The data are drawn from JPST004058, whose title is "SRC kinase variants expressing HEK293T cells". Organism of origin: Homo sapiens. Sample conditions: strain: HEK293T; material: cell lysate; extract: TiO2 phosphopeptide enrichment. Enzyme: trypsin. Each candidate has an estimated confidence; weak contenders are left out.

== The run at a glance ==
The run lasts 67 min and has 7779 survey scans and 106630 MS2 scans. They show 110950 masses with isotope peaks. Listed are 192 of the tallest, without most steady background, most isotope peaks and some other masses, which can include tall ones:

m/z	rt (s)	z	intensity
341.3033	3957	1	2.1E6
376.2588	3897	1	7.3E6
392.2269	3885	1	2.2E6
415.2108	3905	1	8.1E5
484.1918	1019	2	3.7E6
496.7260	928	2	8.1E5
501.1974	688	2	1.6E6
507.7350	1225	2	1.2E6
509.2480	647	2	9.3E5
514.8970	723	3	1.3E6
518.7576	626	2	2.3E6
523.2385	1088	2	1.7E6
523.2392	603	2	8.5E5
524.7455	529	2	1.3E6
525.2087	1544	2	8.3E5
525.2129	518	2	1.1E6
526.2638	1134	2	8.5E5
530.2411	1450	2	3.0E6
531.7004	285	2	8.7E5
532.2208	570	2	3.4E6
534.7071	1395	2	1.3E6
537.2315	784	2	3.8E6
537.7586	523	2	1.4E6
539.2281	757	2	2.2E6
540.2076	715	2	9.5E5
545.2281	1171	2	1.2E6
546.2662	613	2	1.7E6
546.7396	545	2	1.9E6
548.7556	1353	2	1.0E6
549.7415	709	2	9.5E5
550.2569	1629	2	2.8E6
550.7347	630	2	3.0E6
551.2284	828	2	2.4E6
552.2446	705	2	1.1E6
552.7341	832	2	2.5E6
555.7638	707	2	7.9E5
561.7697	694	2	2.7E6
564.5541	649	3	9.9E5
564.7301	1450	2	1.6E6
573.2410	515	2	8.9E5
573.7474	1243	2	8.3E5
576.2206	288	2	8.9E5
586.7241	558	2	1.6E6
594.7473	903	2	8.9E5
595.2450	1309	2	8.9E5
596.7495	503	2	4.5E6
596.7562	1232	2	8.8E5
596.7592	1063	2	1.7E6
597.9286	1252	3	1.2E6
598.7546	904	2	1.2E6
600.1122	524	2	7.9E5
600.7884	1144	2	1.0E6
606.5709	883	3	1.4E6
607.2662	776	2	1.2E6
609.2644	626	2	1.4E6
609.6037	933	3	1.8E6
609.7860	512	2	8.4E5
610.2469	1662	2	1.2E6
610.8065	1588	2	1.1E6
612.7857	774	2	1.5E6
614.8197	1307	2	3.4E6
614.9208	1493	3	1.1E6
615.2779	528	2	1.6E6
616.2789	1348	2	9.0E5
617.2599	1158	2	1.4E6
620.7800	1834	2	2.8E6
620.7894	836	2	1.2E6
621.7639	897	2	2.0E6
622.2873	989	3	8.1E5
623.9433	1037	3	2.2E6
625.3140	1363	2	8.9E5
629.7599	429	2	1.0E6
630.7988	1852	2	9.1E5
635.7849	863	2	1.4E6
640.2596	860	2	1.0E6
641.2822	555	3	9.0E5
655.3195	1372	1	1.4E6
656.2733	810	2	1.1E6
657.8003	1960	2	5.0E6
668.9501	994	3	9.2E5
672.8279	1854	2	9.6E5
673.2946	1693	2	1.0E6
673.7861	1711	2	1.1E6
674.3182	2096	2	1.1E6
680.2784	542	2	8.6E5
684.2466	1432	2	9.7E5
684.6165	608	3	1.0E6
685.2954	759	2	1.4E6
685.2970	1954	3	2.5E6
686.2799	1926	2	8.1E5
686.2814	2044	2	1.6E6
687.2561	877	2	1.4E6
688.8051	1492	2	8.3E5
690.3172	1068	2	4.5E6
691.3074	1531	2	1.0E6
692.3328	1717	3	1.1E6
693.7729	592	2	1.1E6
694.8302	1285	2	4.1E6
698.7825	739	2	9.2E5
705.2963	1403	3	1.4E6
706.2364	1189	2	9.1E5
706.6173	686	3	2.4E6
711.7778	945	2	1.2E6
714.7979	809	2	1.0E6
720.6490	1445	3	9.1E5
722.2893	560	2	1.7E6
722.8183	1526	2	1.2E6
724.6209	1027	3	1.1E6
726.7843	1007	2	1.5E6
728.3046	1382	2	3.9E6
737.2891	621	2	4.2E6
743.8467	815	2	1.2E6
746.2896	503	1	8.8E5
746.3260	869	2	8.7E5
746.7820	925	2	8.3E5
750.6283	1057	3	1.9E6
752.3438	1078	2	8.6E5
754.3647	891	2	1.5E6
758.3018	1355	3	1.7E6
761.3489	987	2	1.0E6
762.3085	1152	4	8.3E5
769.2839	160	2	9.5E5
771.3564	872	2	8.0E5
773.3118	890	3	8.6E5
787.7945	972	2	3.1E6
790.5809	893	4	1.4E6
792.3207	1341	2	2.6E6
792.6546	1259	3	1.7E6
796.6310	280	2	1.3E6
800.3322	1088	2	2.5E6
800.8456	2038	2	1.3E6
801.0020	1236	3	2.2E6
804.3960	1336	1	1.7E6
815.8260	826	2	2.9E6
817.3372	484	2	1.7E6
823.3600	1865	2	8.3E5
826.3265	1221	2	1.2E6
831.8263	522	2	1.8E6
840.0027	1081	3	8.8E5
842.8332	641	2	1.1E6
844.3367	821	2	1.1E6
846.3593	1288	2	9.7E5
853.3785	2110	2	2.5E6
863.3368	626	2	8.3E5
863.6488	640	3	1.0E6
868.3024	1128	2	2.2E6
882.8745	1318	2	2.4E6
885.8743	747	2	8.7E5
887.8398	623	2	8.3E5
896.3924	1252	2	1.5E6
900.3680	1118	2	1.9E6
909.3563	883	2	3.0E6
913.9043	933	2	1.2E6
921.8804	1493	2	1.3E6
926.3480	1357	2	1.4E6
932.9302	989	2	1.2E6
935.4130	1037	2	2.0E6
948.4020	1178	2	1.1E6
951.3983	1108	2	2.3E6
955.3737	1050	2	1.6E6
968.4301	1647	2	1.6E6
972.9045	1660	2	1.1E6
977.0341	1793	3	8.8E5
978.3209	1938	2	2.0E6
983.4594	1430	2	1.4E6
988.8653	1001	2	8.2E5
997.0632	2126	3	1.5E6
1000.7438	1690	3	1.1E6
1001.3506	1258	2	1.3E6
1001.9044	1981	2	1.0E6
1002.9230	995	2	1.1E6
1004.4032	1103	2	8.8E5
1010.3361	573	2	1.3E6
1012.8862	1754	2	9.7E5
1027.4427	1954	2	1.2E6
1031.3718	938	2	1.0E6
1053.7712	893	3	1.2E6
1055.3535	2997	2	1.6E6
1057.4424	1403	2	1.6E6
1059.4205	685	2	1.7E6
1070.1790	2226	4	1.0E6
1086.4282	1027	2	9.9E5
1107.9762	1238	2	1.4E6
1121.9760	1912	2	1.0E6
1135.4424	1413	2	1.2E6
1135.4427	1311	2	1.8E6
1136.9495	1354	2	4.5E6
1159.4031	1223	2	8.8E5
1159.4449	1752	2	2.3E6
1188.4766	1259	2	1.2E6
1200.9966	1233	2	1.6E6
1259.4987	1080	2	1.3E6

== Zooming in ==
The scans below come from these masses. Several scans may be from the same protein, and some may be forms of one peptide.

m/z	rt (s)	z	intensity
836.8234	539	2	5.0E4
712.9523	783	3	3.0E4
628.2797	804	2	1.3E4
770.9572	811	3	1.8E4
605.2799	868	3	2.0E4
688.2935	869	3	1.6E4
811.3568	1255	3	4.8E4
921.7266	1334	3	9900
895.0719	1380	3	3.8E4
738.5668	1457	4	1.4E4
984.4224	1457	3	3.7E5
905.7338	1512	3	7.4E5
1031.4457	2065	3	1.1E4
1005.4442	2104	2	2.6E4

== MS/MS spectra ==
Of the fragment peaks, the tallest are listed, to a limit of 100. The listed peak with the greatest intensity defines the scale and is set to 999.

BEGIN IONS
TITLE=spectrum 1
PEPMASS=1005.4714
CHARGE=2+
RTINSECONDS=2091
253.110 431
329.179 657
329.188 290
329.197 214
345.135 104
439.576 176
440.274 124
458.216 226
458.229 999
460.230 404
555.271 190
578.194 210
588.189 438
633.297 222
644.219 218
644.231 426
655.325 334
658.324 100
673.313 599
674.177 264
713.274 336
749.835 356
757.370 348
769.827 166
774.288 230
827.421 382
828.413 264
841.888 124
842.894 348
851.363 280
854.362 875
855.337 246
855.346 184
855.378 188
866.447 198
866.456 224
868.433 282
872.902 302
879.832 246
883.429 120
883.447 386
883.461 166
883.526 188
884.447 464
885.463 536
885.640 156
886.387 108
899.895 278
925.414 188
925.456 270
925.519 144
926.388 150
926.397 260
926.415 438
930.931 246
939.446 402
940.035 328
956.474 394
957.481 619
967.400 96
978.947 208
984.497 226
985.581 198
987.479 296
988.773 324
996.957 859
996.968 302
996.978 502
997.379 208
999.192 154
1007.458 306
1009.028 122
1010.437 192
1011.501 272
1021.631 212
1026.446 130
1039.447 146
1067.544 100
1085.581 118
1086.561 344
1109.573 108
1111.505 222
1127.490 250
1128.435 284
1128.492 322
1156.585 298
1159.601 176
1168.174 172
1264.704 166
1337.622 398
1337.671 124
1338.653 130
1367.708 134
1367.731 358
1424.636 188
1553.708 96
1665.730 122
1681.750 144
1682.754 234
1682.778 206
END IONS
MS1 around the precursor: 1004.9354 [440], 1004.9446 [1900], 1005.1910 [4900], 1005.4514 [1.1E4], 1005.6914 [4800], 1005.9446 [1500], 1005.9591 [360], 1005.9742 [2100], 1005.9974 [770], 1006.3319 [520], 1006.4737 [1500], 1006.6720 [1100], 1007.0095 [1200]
Explained peaks: 458.229: y4, 854.362: b8, 996.957: precursor-NH3^2+, 329.179: y3, 673.313: y6, 939.446: b18^2+, 1337.622: b13, 956.474: precursor-H3PO4^2+, 883.447: y8, 827.421: b9-H3PO4, 1128.492: b11 13C, 1156.585: y11, 1127.490: b11, 930.931: b18-NH3^2+, 1682.754: b16 13C, 984.497: y9, 644.219: b6, 1424.636: b14, 1681.750: b16, 1026.446: b10, 1067.544: y10-H2O
Call: HGGS[Phospho]PQPLATTPLSQEPVN
How sure: 0.99
From: Serine/arginine repetitive matrix protein 2 (SRRM2, Q9UQ35)

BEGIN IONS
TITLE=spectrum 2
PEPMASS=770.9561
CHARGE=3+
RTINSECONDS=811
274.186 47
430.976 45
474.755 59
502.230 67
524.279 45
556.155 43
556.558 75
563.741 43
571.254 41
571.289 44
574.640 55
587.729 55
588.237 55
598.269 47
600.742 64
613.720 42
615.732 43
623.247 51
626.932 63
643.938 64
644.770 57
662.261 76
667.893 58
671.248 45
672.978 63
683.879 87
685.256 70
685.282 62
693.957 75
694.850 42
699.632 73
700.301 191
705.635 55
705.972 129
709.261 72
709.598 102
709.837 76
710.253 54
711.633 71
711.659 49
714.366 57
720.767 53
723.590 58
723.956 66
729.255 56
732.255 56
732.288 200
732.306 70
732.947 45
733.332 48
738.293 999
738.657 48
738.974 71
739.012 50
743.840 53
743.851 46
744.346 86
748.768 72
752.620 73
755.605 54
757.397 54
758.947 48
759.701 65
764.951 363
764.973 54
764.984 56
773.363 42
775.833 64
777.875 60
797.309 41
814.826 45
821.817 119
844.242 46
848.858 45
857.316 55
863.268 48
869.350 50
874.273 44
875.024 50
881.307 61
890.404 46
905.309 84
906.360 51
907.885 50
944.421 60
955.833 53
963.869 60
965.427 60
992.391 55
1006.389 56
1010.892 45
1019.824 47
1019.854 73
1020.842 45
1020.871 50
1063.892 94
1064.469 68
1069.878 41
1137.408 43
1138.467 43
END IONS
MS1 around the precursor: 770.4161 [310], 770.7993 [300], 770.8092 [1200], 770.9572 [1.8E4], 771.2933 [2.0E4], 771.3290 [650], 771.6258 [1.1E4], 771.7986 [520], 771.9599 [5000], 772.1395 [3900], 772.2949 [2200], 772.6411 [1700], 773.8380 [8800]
Explained peaks: none made
Call: not identified

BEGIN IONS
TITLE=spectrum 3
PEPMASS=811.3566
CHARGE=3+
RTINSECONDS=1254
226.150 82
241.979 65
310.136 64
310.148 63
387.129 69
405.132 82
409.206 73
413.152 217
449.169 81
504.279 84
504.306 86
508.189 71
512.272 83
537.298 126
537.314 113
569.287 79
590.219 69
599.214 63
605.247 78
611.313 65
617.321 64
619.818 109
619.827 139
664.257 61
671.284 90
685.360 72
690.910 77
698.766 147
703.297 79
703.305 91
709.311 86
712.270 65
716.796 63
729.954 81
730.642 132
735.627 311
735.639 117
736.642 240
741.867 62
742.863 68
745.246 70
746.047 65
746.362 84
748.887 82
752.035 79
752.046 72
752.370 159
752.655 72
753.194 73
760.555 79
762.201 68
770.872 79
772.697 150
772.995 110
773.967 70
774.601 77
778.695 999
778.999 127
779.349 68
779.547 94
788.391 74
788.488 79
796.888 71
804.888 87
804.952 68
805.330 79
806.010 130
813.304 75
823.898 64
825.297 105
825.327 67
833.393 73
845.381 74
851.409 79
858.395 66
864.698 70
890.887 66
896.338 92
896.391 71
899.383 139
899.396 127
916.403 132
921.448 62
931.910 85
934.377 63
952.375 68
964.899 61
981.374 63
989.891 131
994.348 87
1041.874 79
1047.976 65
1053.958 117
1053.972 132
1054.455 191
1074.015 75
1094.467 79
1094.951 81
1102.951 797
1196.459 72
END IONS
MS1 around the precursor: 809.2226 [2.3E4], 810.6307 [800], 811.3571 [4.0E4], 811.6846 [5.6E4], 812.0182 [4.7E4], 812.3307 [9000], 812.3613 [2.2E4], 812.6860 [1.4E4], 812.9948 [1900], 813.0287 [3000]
Explained peaks: 778.695: precursor-H3PO4^3+, 1102.951: y18^2+, 1054.455: y18-H3PO4^2+ 13C, 989.891: y16^2+, 899.396: y15^2+, 537.298: b5-H3PO4, 735.639: y18^3+, 1053.958: y18-H3PO4^2+, 671.284: y5, 504.279: y4, 1094.951: b18^2+, 890.887: y15-NH3^2+, 964.899: b16^2+
Call: VKPET[Phospho]PPRQSHS[Phospho]GSIS[Phospho]PYPK
How sure: 0.20
Other candidates: VKPET[Phospho]PPRQS[Phospho]HSGSIS[Phospho]PYPK (0.15); VKPET[Phospho]PPRQS[Phospho]HSGSISPY[Phospho]PK (0.05)
Localization is not certain.
From: Serine/arginine repetitive matrix protein 2 (SRRM2, Q9UQ35), if the peptide is right

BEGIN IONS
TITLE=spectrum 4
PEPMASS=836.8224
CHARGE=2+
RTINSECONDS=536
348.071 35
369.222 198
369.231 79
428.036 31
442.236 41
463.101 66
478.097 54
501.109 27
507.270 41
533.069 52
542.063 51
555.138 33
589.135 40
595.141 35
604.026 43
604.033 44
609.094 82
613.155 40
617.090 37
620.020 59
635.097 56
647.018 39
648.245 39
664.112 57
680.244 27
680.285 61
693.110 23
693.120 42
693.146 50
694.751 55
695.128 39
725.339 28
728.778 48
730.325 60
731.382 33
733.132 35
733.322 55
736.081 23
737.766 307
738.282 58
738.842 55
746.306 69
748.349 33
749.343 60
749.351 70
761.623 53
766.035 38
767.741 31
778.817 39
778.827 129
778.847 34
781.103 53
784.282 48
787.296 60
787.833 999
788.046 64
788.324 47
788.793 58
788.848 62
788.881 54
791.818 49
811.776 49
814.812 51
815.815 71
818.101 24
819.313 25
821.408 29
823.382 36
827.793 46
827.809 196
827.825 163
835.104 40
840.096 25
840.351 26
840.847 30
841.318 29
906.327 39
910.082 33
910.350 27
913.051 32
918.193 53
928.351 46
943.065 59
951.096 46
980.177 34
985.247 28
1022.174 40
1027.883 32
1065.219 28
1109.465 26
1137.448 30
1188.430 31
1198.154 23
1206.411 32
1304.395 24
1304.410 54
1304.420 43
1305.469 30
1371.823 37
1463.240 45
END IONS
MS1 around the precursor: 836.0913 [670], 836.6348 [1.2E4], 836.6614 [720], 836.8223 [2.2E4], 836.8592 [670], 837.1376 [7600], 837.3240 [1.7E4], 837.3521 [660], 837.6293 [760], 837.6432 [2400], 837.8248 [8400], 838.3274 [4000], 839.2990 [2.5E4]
Explained peaks: 787.833: precursor-H3PO4^2+, 737.766: y12^2+, 369.222: y3, 827.809: precursor-H2O^2+, 746.306: b6, 680.285: y6, 1304.410: b11, 442.236: b4, 906.327: b7
Call: TPSRHS[Phospho]C[Carbamidomethyl]SGSS[Phospho]PPR
How sure: 0.45
Other candidates: TPS[Phospho]RHSC[Carbamidomethyl]SGSS[Phospho]PPR (0.15); TPSRHSC[Carbamidomethyl]S[Phospho]GSS[Phospho]PPR (0.05); TPSRHS[Phospho]C[Carbamidomethyl]S[Phospho]GSSPPR (0.05)
Localization is not certain.
From: Serine/arginine repetitive matrix protein 2 (SRRM2, Q9UQ35), if the peptide is right

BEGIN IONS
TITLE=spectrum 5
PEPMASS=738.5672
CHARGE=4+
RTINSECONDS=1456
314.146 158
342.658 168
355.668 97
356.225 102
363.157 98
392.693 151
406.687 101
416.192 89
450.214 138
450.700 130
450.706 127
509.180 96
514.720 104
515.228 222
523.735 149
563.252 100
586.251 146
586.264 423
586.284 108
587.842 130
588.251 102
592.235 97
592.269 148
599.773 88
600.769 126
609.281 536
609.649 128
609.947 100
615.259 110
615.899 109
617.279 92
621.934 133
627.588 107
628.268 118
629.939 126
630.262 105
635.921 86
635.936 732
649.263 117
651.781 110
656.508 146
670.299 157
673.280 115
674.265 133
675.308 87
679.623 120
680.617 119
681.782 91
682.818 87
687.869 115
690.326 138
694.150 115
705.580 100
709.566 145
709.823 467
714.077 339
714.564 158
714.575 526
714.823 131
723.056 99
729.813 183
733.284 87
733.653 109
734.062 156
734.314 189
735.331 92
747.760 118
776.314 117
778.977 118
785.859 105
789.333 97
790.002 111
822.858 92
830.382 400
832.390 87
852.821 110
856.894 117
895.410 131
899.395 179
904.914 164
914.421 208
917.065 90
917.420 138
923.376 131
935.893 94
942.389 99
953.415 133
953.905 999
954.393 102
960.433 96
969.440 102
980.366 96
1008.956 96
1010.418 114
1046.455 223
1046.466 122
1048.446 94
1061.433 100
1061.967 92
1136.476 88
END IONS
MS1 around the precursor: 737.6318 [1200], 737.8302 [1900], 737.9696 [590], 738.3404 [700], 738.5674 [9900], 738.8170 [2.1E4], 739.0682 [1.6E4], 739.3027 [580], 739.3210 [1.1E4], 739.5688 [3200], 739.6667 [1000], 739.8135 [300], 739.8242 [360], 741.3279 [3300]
Explained peaks: 635.936: y17^3+, 586.264: b6, 830.382: b8, 714.077: precursor-H3PO4^4+, 1046.455: b10, 515.228: b5, 734.314: precursor-NH3^4+, 899.395: b9-H2O, 734.062: precursor-H2O^4+, 523.735: b10^2+, 917.420: b9, 953.415: y17^2+, 450.700: b9-NH3^2+, 600.769: b12^2+, 514.720: b10-H2O^2+, 406.687: b8-H2O^2+, 563.252: b11-H2O^2+, 1061.433: y19^2+, 789.333: y21^3+, 682.818: y12-H3PO4^2+
Call: RGEGDAPFSEPGTTSTQRPS[Phospho]S[Phospho]PETATK
How sure: 0.15
Other candidates: RGEGDAPFSEPGTTSTQRPSS[Phospho]PET[Phospho]ATK (0.15); RGEGDAPFSEPGT[Phospho]TSTQRPSS[Phospho]PETATK (0.10); RGEGDAPFSEPGTTSTQRPSS[Phospho]PETAT[Phospho]K (0.05)
Localization is not certain.
From: Serine/arginine repetitive matrix protein 2 (SRRM2, Q9UQ35), if the peptide is right

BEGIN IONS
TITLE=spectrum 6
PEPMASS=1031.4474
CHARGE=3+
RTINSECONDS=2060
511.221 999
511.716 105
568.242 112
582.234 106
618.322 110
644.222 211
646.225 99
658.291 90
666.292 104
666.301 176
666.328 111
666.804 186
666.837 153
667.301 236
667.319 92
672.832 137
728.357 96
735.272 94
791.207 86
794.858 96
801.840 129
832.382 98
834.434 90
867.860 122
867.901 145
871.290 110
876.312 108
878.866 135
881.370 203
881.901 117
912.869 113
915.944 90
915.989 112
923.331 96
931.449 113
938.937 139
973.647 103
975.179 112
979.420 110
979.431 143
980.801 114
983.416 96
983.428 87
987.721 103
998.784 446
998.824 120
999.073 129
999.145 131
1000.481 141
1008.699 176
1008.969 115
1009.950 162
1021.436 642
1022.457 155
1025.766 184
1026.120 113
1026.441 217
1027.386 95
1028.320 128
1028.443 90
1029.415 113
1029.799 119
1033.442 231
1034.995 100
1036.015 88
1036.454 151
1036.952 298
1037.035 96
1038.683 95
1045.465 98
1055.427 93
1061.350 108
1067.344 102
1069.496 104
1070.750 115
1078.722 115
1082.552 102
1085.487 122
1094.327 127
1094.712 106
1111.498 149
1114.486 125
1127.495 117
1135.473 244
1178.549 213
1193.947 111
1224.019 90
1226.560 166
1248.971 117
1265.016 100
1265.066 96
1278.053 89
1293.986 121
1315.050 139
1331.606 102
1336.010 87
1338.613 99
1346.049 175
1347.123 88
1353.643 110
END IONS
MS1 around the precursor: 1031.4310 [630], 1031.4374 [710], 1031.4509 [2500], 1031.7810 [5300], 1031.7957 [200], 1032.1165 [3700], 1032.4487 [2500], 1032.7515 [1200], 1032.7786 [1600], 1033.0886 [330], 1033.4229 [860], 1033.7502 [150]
Explained peaks: none made
Call: unassigned

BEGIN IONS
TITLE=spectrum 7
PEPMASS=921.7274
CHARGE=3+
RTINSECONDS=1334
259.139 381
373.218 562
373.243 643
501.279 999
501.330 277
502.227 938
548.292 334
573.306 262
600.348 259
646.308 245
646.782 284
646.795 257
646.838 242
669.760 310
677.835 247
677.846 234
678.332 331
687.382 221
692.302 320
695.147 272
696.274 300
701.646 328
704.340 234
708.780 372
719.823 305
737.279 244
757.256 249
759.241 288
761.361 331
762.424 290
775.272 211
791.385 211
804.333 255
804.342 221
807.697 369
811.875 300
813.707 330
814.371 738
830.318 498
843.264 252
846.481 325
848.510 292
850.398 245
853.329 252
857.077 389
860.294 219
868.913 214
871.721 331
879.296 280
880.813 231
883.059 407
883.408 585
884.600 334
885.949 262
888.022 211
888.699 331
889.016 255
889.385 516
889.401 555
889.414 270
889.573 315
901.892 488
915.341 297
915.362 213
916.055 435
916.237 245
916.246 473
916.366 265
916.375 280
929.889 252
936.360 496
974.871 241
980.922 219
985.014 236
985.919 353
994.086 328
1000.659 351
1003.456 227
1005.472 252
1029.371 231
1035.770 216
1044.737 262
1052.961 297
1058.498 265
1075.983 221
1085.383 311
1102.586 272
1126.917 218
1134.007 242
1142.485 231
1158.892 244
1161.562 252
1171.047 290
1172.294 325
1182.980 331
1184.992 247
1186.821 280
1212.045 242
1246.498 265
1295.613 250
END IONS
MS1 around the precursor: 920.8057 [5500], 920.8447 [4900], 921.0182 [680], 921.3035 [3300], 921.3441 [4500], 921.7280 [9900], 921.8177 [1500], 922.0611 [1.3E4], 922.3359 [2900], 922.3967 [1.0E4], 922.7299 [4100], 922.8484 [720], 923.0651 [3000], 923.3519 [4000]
Explained peaks: 501.279: y4, 916.055: precursor-NH3^3+, 678.332: y12^2+ 13C, 811.875: y14^2+, 600.348: y5, 804.333: b15-H3PO4^2+, 853.329: b15^2+, 677.835: y12^2+, 974.871: b17^2+, 687.382: y6, 804.342: b7
Call: SGT[Phospho]PPRQGS[Phospho]ITS[Phospho]PQANEQSVTPQR
How sure: 0.20
Other candidates: S[Phospho]GTPPRQGS[Phospho]ITS[Phospho]PQANEQSVTPQR (0.10); S[Phospho]GT[Phospho]PPRQGSITS[Phospho]PQANEQSVTPQR (0.10); S[Phospho]GT[Phospho]PPRQGS[Phospho]ITSPQANEQSVTPQR (0.05)
Localization is not certain.
From: Serine/arginine repetitive matrix protein 2 (SRRM2, Q9UQ35), if the peptide is right

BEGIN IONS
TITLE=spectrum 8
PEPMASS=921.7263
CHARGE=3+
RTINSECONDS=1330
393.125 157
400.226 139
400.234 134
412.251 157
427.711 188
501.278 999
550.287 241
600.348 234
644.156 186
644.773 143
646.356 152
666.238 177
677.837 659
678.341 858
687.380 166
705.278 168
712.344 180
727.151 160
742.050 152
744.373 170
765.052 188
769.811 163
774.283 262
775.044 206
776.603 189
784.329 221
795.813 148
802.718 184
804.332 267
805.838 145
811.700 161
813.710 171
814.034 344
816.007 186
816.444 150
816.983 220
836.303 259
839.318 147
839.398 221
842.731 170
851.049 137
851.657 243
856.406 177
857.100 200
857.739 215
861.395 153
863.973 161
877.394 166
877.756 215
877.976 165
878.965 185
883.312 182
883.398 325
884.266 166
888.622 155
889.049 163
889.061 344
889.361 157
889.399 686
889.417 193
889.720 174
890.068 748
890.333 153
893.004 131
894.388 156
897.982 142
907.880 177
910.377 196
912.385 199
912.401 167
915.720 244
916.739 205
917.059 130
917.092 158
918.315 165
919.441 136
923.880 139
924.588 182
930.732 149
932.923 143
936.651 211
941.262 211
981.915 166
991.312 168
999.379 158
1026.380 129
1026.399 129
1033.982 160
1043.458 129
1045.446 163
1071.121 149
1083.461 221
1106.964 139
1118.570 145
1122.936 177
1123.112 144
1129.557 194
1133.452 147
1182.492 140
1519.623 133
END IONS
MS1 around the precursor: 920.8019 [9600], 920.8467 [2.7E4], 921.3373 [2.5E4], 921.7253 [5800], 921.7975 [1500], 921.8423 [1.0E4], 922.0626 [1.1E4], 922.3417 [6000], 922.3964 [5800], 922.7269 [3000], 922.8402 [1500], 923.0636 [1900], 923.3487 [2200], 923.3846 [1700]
Explained peaks: 501.278: y4, 678.341: y12^2+ 13C, 889.399: precursor-H3PO4^3+ 13C, 677.837: y12^2+, 889.061: precursor-H3PO4^3+, 804.332: b15-H3PO4^2+, 915.720: precursor-H2O^3+, 600.348: y5, 1129.557: y10, 712.344: y13-H3PO4^2+, 1122.936: b20-H2O^2+, 687.380: y6, 1182.492: b21^2+, 400.234: y3, 1043.458: b10-H3PO4
Call: S[Phospho]GT[Phospho]PPRQGSITS[Phospho]PQANEQSVTPQR
How sure: 0.40
Other candidates: SGT[Phospho]PPRQGS[Phospho]ITS[Phospho]PQANEQSVTPQR (0.20); S[Phospho]GTPPRQGS[Phospho]ITS[Phospho]PQANEQSVTPQR (0.10); S[Phospho]GT[Phospho]PPRQGSIT[Phospho]SPQANEQSVTPQR (0.05)
Localization is not certain.
From: Serine/arginine repetitive matrix protein 2 (SRRM2, Q9UQ35), if the peptide is right

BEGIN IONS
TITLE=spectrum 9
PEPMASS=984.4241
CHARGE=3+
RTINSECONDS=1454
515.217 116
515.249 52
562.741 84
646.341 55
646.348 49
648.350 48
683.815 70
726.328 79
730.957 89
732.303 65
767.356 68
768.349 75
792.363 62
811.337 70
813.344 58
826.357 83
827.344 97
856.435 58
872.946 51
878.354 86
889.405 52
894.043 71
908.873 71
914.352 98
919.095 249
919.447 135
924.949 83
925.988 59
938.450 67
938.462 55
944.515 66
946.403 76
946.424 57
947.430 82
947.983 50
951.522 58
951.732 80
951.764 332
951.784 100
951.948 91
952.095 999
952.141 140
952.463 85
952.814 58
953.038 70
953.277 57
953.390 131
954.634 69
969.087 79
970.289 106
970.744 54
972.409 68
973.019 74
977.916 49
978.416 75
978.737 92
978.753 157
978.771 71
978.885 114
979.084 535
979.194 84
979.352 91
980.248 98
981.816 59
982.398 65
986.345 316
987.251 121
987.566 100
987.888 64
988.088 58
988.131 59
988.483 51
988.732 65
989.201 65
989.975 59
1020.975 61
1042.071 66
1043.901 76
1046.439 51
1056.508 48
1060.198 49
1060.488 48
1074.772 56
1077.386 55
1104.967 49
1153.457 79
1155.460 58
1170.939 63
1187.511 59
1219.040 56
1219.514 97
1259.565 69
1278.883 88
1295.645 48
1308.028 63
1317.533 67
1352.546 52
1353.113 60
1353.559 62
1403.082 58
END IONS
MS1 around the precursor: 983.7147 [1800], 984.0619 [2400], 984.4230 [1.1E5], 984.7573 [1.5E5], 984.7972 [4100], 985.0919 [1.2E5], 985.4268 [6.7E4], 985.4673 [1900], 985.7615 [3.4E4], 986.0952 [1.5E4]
Explained peaks: 952.095: precursor-H3PO4^3+ 13C, 979.084: precursor-H2O^3+ 13C2, 951.764: precursor-H3PO4^3+, 978.753: precursor-H2O^3+ 13C, 953.390: y17^2+, 515.217: b5, 978.737: precursor-NH3^3+, 1153.457: b21^2+, 726.328: y13-H3PO4^2+, 978.416: precursor-H2O^3+, 1308.028: b24-H2O^2+, 1020.975: b20-H3PO4^2+, 1403.082: b26^2+, 813.344: y7, 1219.040: y22^2+, 1077.386: y9, 646.341: y6, 1352.546: b25^2+, 1046.439: b10
Call: RGEGDAPFSEPGTTSTQRPS[Phospho]S[Phospho]PETATK
How sure: 0.30
Other candidates: RGEGDAPFSEPGTTS[Phospho]TQRPSS[Phospho]PETATK (0.30); RGEGDAPFSEPGTTST[Phospho]QRPSS[Phospho]PETATK (0.15)
Localization is not certain.
From: Serine/arginine repetitive matrix protein 2 (SRRM2, Q9UQ35), if the peptide is right

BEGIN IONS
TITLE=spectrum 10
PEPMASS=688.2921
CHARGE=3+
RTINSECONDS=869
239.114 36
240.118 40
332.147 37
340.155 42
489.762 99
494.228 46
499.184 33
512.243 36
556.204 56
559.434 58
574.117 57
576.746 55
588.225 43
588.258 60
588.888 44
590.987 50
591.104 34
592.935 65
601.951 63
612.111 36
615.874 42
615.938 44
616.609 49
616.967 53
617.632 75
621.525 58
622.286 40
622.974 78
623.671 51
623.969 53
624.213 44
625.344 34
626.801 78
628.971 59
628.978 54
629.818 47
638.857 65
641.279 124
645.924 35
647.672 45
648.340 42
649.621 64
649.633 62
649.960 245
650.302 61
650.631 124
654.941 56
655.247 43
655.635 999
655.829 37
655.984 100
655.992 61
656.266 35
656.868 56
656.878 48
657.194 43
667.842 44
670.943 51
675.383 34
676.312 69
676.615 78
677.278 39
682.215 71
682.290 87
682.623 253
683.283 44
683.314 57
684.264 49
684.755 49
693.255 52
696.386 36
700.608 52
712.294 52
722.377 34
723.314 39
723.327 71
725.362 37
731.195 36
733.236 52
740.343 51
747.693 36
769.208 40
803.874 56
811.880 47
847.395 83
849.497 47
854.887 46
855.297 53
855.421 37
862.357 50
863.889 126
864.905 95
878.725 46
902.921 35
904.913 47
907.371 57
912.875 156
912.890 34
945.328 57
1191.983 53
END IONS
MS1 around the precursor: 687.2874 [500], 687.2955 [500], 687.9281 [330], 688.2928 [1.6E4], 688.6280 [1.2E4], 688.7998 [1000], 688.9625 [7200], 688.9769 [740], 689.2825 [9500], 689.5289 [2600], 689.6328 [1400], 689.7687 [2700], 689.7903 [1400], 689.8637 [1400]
Explained peaks: 655.635: precursor-H3PO4^3+, 682.623: precursor-NH3^3+, 912.875: y16^2+, 863.889: y16-H3PO4^2+, 489.762: b10-H3PO4^2+, 682.290: precursor-H2O^3+, 723.327: y6, 862.357: y15^2+, 684.264: y11^2+, 494.228: b5-H2O, 340.155: b3, 512.243: b5, 239.114: b2, 625.344: y6-H3PO4
Call: THTTALAGRS[Phospho]PS[Phospho]PAS[Phospho]GRR
How sure: 0.55
From: Serine/arginine repetitive matrix protein 2 (SRRM2, Q9UQ35), if the peptide is right

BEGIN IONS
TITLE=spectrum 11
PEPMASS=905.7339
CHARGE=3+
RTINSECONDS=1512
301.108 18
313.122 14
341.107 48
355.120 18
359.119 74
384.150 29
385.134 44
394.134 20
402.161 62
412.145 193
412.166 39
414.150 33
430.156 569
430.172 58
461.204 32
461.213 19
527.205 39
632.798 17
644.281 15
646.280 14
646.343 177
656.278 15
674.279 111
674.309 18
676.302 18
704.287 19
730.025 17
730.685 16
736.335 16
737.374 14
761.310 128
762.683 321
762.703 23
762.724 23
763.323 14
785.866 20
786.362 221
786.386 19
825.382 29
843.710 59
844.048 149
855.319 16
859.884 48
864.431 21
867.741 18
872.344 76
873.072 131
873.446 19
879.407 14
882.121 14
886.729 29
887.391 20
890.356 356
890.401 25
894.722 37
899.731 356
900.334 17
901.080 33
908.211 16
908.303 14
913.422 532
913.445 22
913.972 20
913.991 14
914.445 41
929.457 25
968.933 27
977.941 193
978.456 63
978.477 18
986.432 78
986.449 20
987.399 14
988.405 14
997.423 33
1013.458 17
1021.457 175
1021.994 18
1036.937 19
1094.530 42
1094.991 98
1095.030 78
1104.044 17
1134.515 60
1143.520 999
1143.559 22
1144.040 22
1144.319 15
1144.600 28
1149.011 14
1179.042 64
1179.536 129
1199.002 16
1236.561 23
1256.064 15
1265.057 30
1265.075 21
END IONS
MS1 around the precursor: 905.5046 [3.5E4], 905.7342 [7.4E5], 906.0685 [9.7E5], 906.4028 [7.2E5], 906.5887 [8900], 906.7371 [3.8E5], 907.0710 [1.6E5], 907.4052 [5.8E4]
Explained peaks: 1143.520: y21^2+, 430.156: b5, 913.422: y17^2+, 899.731: precursor-H2O^3+, 890.356: b9, 977.941: y18^2+, 412.145: b5-H2O, 646.343: y6, 1021.457: y19^2+, 844.048: y24^3+ 13C, 873.072: precursor-H3PO4^3+, 1179.536: y22^2+ 13C, 761.310: b8, 674.279: b7, 1094.991: y20^2+, 1095.030: y21-H3PO4^2+ 13C, 986.432: b20-H3PO4^2+, 872.344: b9-H2O, 359.119: b4, 1179.042: y22^2+, 402.161: a5, 1134.515: y21-H2O^2+, 843.710: y24^3+, 859.884: b17^2+, 341.107: b4-H2O, 1094.530: y21-H3PO4^2+, 527.205: b6, 997.423: y9, 461.204: int(PFSE), 1265.057: y24^2+, 886.729: y25^3+, 968.933: y18-H2O^2+, 1236.561: y23^2+, 864.431: y17-H3PO4^2+, 785.866: y14^2+, 1199.002: b23^2+, 1256.064: y24-H2O^2+, 656.278: b7-H2O, 988.405: b10 13C, 987.399: b10, 646.280: a7
Call: GEGDAPFSEPGTTSTQRPSS[Phospho]PETATK
How sure: 0.80
Other candidates: GEGDAPFSEPGTTSTQRPS[Phospho]SPETATK (0.20)
Localization is not certain.
From: Serine/arginine repetitive matrix protein 2 (SRRM2, Q9UQ35)

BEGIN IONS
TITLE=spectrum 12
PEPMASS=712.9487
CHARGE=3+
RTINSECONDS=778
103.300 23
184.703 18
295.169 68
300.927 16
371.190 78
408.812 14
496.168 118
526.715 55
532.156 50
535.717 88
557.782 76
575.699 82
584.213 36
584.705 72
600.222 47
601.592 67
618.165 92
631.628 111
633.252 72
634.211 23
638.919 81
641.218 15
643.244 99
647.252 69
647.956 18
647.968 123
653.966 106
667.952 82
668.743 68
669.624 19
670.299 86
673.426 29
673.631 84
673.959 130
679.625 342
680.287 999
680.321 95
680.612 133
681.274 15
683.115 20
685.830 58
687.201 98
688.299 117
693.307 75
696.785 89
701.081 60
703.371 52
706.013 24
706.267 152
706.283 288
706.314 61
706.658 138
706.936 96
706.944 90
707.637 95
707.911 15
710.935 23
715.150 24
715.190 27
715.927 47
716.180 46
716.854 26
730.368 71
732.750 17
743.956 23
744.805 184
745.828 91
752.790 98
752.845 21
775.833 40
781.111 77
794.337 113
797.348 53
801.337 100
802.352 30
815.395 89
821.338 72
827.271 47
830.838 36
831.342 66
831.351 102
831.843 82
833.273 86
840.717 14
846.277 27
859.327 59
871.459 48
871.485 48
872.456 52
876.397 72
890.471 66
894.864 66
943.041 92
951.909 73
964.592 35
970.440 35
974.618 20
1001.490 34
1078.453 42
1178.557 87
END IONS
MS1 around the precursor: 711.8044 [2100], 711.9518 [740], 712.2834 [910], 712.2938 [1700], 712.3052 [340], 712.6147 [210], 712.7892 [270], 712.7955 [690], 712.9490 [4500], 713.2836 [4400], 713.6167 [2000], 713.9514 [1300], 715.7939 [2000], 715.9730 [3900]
Explained peaks: none made
Call: unassigned

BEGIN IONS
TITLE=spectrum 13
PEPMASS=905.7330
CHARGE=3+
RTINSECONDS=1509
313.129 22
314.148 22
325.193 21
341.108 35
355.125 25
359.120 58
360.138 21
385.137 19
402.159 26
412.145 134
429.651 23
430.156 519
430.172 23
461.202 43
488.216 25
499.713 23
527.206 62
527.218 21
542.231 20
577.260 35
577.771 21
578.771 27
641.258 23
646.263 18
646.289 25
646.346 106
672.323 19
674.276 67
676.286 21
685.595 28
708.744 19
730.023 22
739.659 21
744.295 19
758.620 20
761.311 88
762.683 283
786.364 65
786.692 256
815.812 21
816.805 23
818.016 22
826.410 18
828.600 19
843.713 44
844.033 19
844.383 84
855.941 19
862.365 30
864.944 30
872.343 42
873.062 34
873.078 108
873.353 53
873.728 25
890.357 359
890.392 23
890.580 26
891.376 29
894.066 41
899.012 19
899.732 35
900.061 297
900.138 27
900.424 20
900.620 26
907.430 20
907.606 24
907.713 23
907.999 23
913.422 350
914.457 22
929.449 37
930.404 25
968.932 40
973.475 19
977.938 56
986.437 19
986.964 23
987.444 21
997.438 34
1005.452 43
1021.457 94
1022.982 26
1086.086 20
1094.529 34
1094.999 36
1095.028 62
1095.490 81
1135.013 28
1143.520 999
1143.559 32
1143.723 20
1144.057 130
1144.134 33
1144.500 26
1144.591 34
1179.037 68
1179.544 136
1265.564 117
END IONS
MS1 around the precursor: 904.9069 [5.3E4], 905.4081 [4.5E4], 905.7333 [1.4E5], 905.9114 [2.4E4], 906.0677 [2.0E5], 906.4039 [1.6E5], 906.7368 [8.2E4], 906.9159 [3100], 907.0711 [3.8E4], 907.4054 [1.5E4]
Explained peaks: 1143.520: y21^2+, 430.156: b5, 890.357: b9, 913.422: y17^2+, 900.061: precursor-NH3^3+, 1179.544: y22^2+ 13C, 412.145: b5-H2O, 873.078: precursor-H3PO4^3+, 646.346: y6, 1021.457: y19^2+, 761.311: b8, 1179.037: y22^2+, 674.276: b7, 1095.028: y21-H3PO4^2+ 13C, 527.206: b6, 359.120: b4, 977.938: y18^2+, 843.713: y24^3+, 461.202: int(PFSE), 872.343: b9-H2O, 968.932: y18-H2O^2+, 1094.999: y20^2+, 577.260: y10^2+, 899.732: precursor-H2O^3+, 341.108: b4-H2O, 997.438: y9, 1094.529: y21-H3PO4^2+, 1135.013: y21-NH3^2+, 402.159: a5, 986.437: b20-H3PO4^2+
Call: GEGDAPFSEPGTTSTQRPSS[Phospho]PETATK
How sure: 0.70
Other candidates: GEGDAPFSEPGTTSTQRPS[Phospho]SPETATK (0.15)
Localization is not certain.
From: Serine/arginine repetitive matrix protein 2 (SRRM2, Q9UQ35)

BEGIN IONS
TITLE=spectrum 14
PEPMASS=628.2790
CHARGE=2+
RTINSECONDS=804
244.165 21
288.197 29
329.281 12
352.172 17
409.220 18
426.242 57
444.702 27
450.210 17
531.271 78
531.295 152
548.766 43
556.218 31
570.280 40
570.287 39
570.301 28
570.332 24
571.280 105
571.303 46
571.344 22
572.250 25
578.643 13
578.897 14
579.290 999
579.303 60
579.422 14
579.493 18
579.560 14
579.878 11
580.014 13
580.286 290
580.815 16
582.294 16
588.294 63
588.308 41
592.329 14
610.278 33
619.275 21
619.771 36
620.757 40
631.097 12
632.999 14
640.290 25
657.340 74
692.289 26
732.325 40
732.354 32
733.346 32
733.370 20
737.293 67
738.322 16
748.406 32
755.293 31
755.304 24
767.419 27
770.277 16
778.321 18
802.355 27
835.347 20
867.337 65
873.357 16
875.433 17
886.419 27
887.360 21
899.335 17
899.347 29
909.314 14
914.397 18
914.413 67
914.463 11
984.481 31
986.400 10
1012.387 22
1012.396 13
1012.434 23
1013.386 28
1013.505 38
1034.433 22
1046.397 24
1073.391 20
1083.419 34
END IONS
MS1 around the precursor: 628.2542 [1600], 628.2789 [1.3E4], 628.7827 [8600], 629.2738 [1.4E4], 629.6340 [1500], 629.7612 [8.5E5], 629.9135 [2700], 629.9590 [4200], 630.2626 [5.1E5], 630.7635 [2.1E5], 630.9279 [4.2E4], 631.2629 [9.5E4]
Explained peaks: 579.290: precursor-H3PO4^2+, 571.280: b6-NH3, 657.340: b7-H3PO4, 737.293: b7-H2O, 914.413: b9-H3PO4, 426.242: b4-H2O, 588.308: b6, 570.280: y5-H3PO4, 619.771: precursor-NH3^2+, 755.293: y6, 570.301: b6-H2O, 755.304: b7, 1012.434: y9, 244.165: y2, 619.275: precursor-H2O^2+, 835.347: b8-NH3, 899.335: y8, 1012.396: b9
Call: RSLSGSS[Phospho]PC[Carbamidomethyl]PK
How sure: 0.95
From: Serine/arginine repetitive matrix protein 2 (SRRM2, Q9UQ35)

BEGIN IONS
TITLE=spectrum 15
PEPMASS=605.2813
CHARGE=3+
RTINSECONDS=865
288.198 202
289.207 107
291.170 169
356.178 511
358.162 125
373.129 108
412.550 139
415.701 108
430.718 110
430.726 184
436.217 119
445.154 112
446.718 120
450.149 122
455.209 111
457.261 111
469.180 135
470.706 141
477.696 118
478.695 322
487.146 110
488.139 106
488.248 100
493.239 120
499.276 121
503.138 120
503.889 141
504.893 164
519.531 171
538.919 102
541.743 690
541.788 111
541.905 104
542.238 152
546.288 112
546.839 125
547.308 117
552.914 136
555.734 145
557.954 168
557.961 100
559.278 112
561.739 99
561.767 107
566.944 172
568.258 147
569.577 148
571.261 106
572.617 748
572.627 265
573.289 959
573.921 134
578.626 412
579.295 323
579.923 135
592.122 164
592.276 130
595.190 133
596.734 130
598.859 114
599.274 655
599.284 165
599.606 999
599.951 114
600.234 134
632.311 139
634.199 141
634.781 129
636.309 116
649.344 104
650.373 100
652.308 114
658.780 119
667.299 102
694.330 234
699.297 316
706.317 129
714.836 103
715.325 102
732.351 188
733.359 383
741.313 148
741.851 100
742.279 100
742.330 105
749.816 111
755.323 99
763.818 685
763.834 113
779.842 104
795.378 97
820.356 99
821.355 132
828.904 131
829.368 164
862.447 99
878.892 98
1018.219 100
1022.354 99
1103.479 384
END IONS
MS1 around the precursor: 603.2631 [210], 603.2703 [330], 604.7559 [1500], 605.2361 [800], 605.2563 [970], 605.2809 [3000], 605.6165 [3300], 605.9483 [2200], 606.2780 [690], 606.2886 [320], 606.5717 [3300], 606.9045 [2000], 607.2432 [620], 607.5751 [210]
Explained peaks: 599.606: precursor-NH3^3+, 572.617: precursor-H3PO4^3+, 541.743: b8^2+, 763.818: b12^2+, 599.274: precursor-H2O^3+, 356.178: b6^2+, 1103.479: y8, 579.295: b5-NH3, 699.297: b11^2+, 694.330: b6-NH3, 288.198: y2, 732.351: y6, 430.726: y7^2+, 829.368: y13^2+, 469.180: b7-NH3^2+, 634.781: b10^2+, 358.162: y6-NH3^2+, 499.276: b4, 477.696: b7^2+, 546.288: y4, 445.154: int(GEEE), 715.325: y6-NH3, 561.739: b9-NH3^2+, 820.356: b13^2+
Call: RGERPDY[Phospho]KGEEELR
How sure: 0.99
From: Serine/arginine repetitive matrix protein 2 (SRRM2, Q9UQ35)

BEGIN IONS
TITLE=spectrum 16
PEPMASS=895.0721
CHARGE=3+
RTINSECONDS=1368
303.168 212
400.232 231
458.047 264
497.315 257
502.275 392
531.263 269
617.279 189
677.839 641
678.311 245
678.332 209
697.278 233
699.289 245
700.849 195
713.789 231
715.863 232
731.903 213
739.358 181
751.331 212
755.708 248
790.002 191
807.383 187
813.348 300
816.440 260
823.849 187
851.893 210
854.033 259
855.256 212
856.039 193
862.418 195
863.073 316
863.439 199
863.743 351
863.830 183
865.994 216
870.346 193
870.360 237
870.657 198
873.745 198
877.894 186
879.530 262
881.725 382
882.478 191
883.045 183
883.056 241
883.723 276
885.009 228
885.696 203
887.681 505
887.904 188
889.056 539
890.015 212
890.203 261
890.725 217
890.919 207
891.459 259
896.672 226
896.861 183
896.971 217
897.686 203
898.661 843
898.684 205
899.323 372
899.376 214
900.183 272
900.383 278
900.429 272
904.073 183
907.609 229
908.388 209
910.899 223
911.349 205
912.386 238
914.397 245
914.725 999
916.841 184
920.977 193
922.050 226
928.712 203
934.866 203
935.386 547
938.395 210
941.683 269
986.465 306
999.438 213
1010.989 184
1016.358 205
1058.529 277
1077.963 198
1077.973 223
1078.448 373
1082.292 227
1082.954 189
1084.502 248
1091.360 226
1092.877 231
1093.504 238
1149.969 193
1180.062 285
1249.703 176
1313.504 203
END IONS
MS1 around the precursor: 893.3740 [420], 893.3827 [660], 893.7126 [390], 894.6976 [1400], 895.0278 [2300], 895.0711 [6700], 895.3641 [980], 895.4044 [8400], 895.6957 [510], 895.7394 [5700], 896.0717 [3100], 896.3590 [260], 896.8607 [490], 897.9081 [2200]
Explained peaks: 677.839: y12^2+, 889.056: precursor-H2O^3+, 813.348: b15^2+, 1058.529: y9, 891.459: y17-H2O^2+, 1093.504: b21-H3PO4^2+, 870.360: b16^2+, 400.232: y3, 713.789: b13^2+, 934.866: b17^2+, 863.439: y16-NH3^2+, 862.418: precursor-H3PO4^3+, 1082.954: b20-H2O^2+
Call: S[Phospho]GT[Phospho]PPRQGSITSPQANEQSVTPQR
How sure: 0.20
Other candidates: SGT[Phospho]PPRQGSITS[Phospho]PQANEQSVTPQR (0.10); S[Phospho]GTPPRQGS[Phospho]ITSPQANEQSVTPQR (0.10); S[Phospho]GTPPRQGSITS[Phospho]PQANEQSVTPQR (0.10)
Localization is not certain.
From: Serine/arginine repetitive matrix protein 2 (SRRM2, Q9UQ35), if the peptide is right

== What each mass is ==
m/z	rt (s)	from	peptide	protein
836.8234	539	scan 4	TPSRHS[Phospho]C[Carbamidomethyl]SGSS[Phospho]PPR (only a guess)	SRRM2, if the peptide is right
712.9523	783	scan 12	no label	-
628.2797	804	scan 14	RSLSGSS[Phospho]PC[Carbamidomethyl]PK	SRRM2
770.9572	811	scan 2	no label	-
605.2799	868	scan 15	RGERPDY[Phospho]KGEEELR	SRRM2
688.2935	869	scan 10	THTTALAGRS[Phospho]PS[Phospho]PAS[Phospho]GRR (uncertain)	SRRM2, if the peptide is right
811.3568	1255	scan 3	VKPET[Phospho]PPRQSHS[Phospho]GSIS[Phospho]PYPK (only a guess)	SRRM2, if the peptide is right
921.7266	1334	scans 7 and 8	S[Phospho]GT[Phospho]PPRQGSITS[Phospho]PQANEQSVTPQR (only a guess)	SRRM2, if the peptide is right
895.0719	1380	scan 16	S[Phospho]GT[Phospho]PPRQGSITSPQANEQSVTPQR (only a guess)	SRRM2, if the peptide is right
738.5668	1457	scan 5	RGEGDAPFSEPGTTSTQRPS[Phospho]S[Phospho]PETATK (only a guess)	SRRM2, if the peptide is right
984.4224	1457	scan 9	RGEGDAPFSEPGTTSTQRPS[Phospho]S[Phospho]PETATK (only a guess)	SRRM2, if the peptide is right
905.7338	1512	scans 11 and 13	GEGDAPFSEPGTTSTQRPSS[Phospho]PETATK (site uncertain)	SRRM2
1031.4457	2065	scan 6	no label	-
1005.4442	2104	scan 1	HGGS[Phospho]PQPLATTPLSQEPVN	SRRM2

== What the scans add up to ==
- Scans 1, 11, 13, 14 and 15: 4 peptides of Serine/arginine repetitive matrix protein 2 (SRRM2, Q9UQ35). These scans cover residues 30-43, 304-329, 374-392 and 777-787 of its 2752 residues. Scans 3, 4, 5, 7, 8, 9, 10 and 16 may belong here too.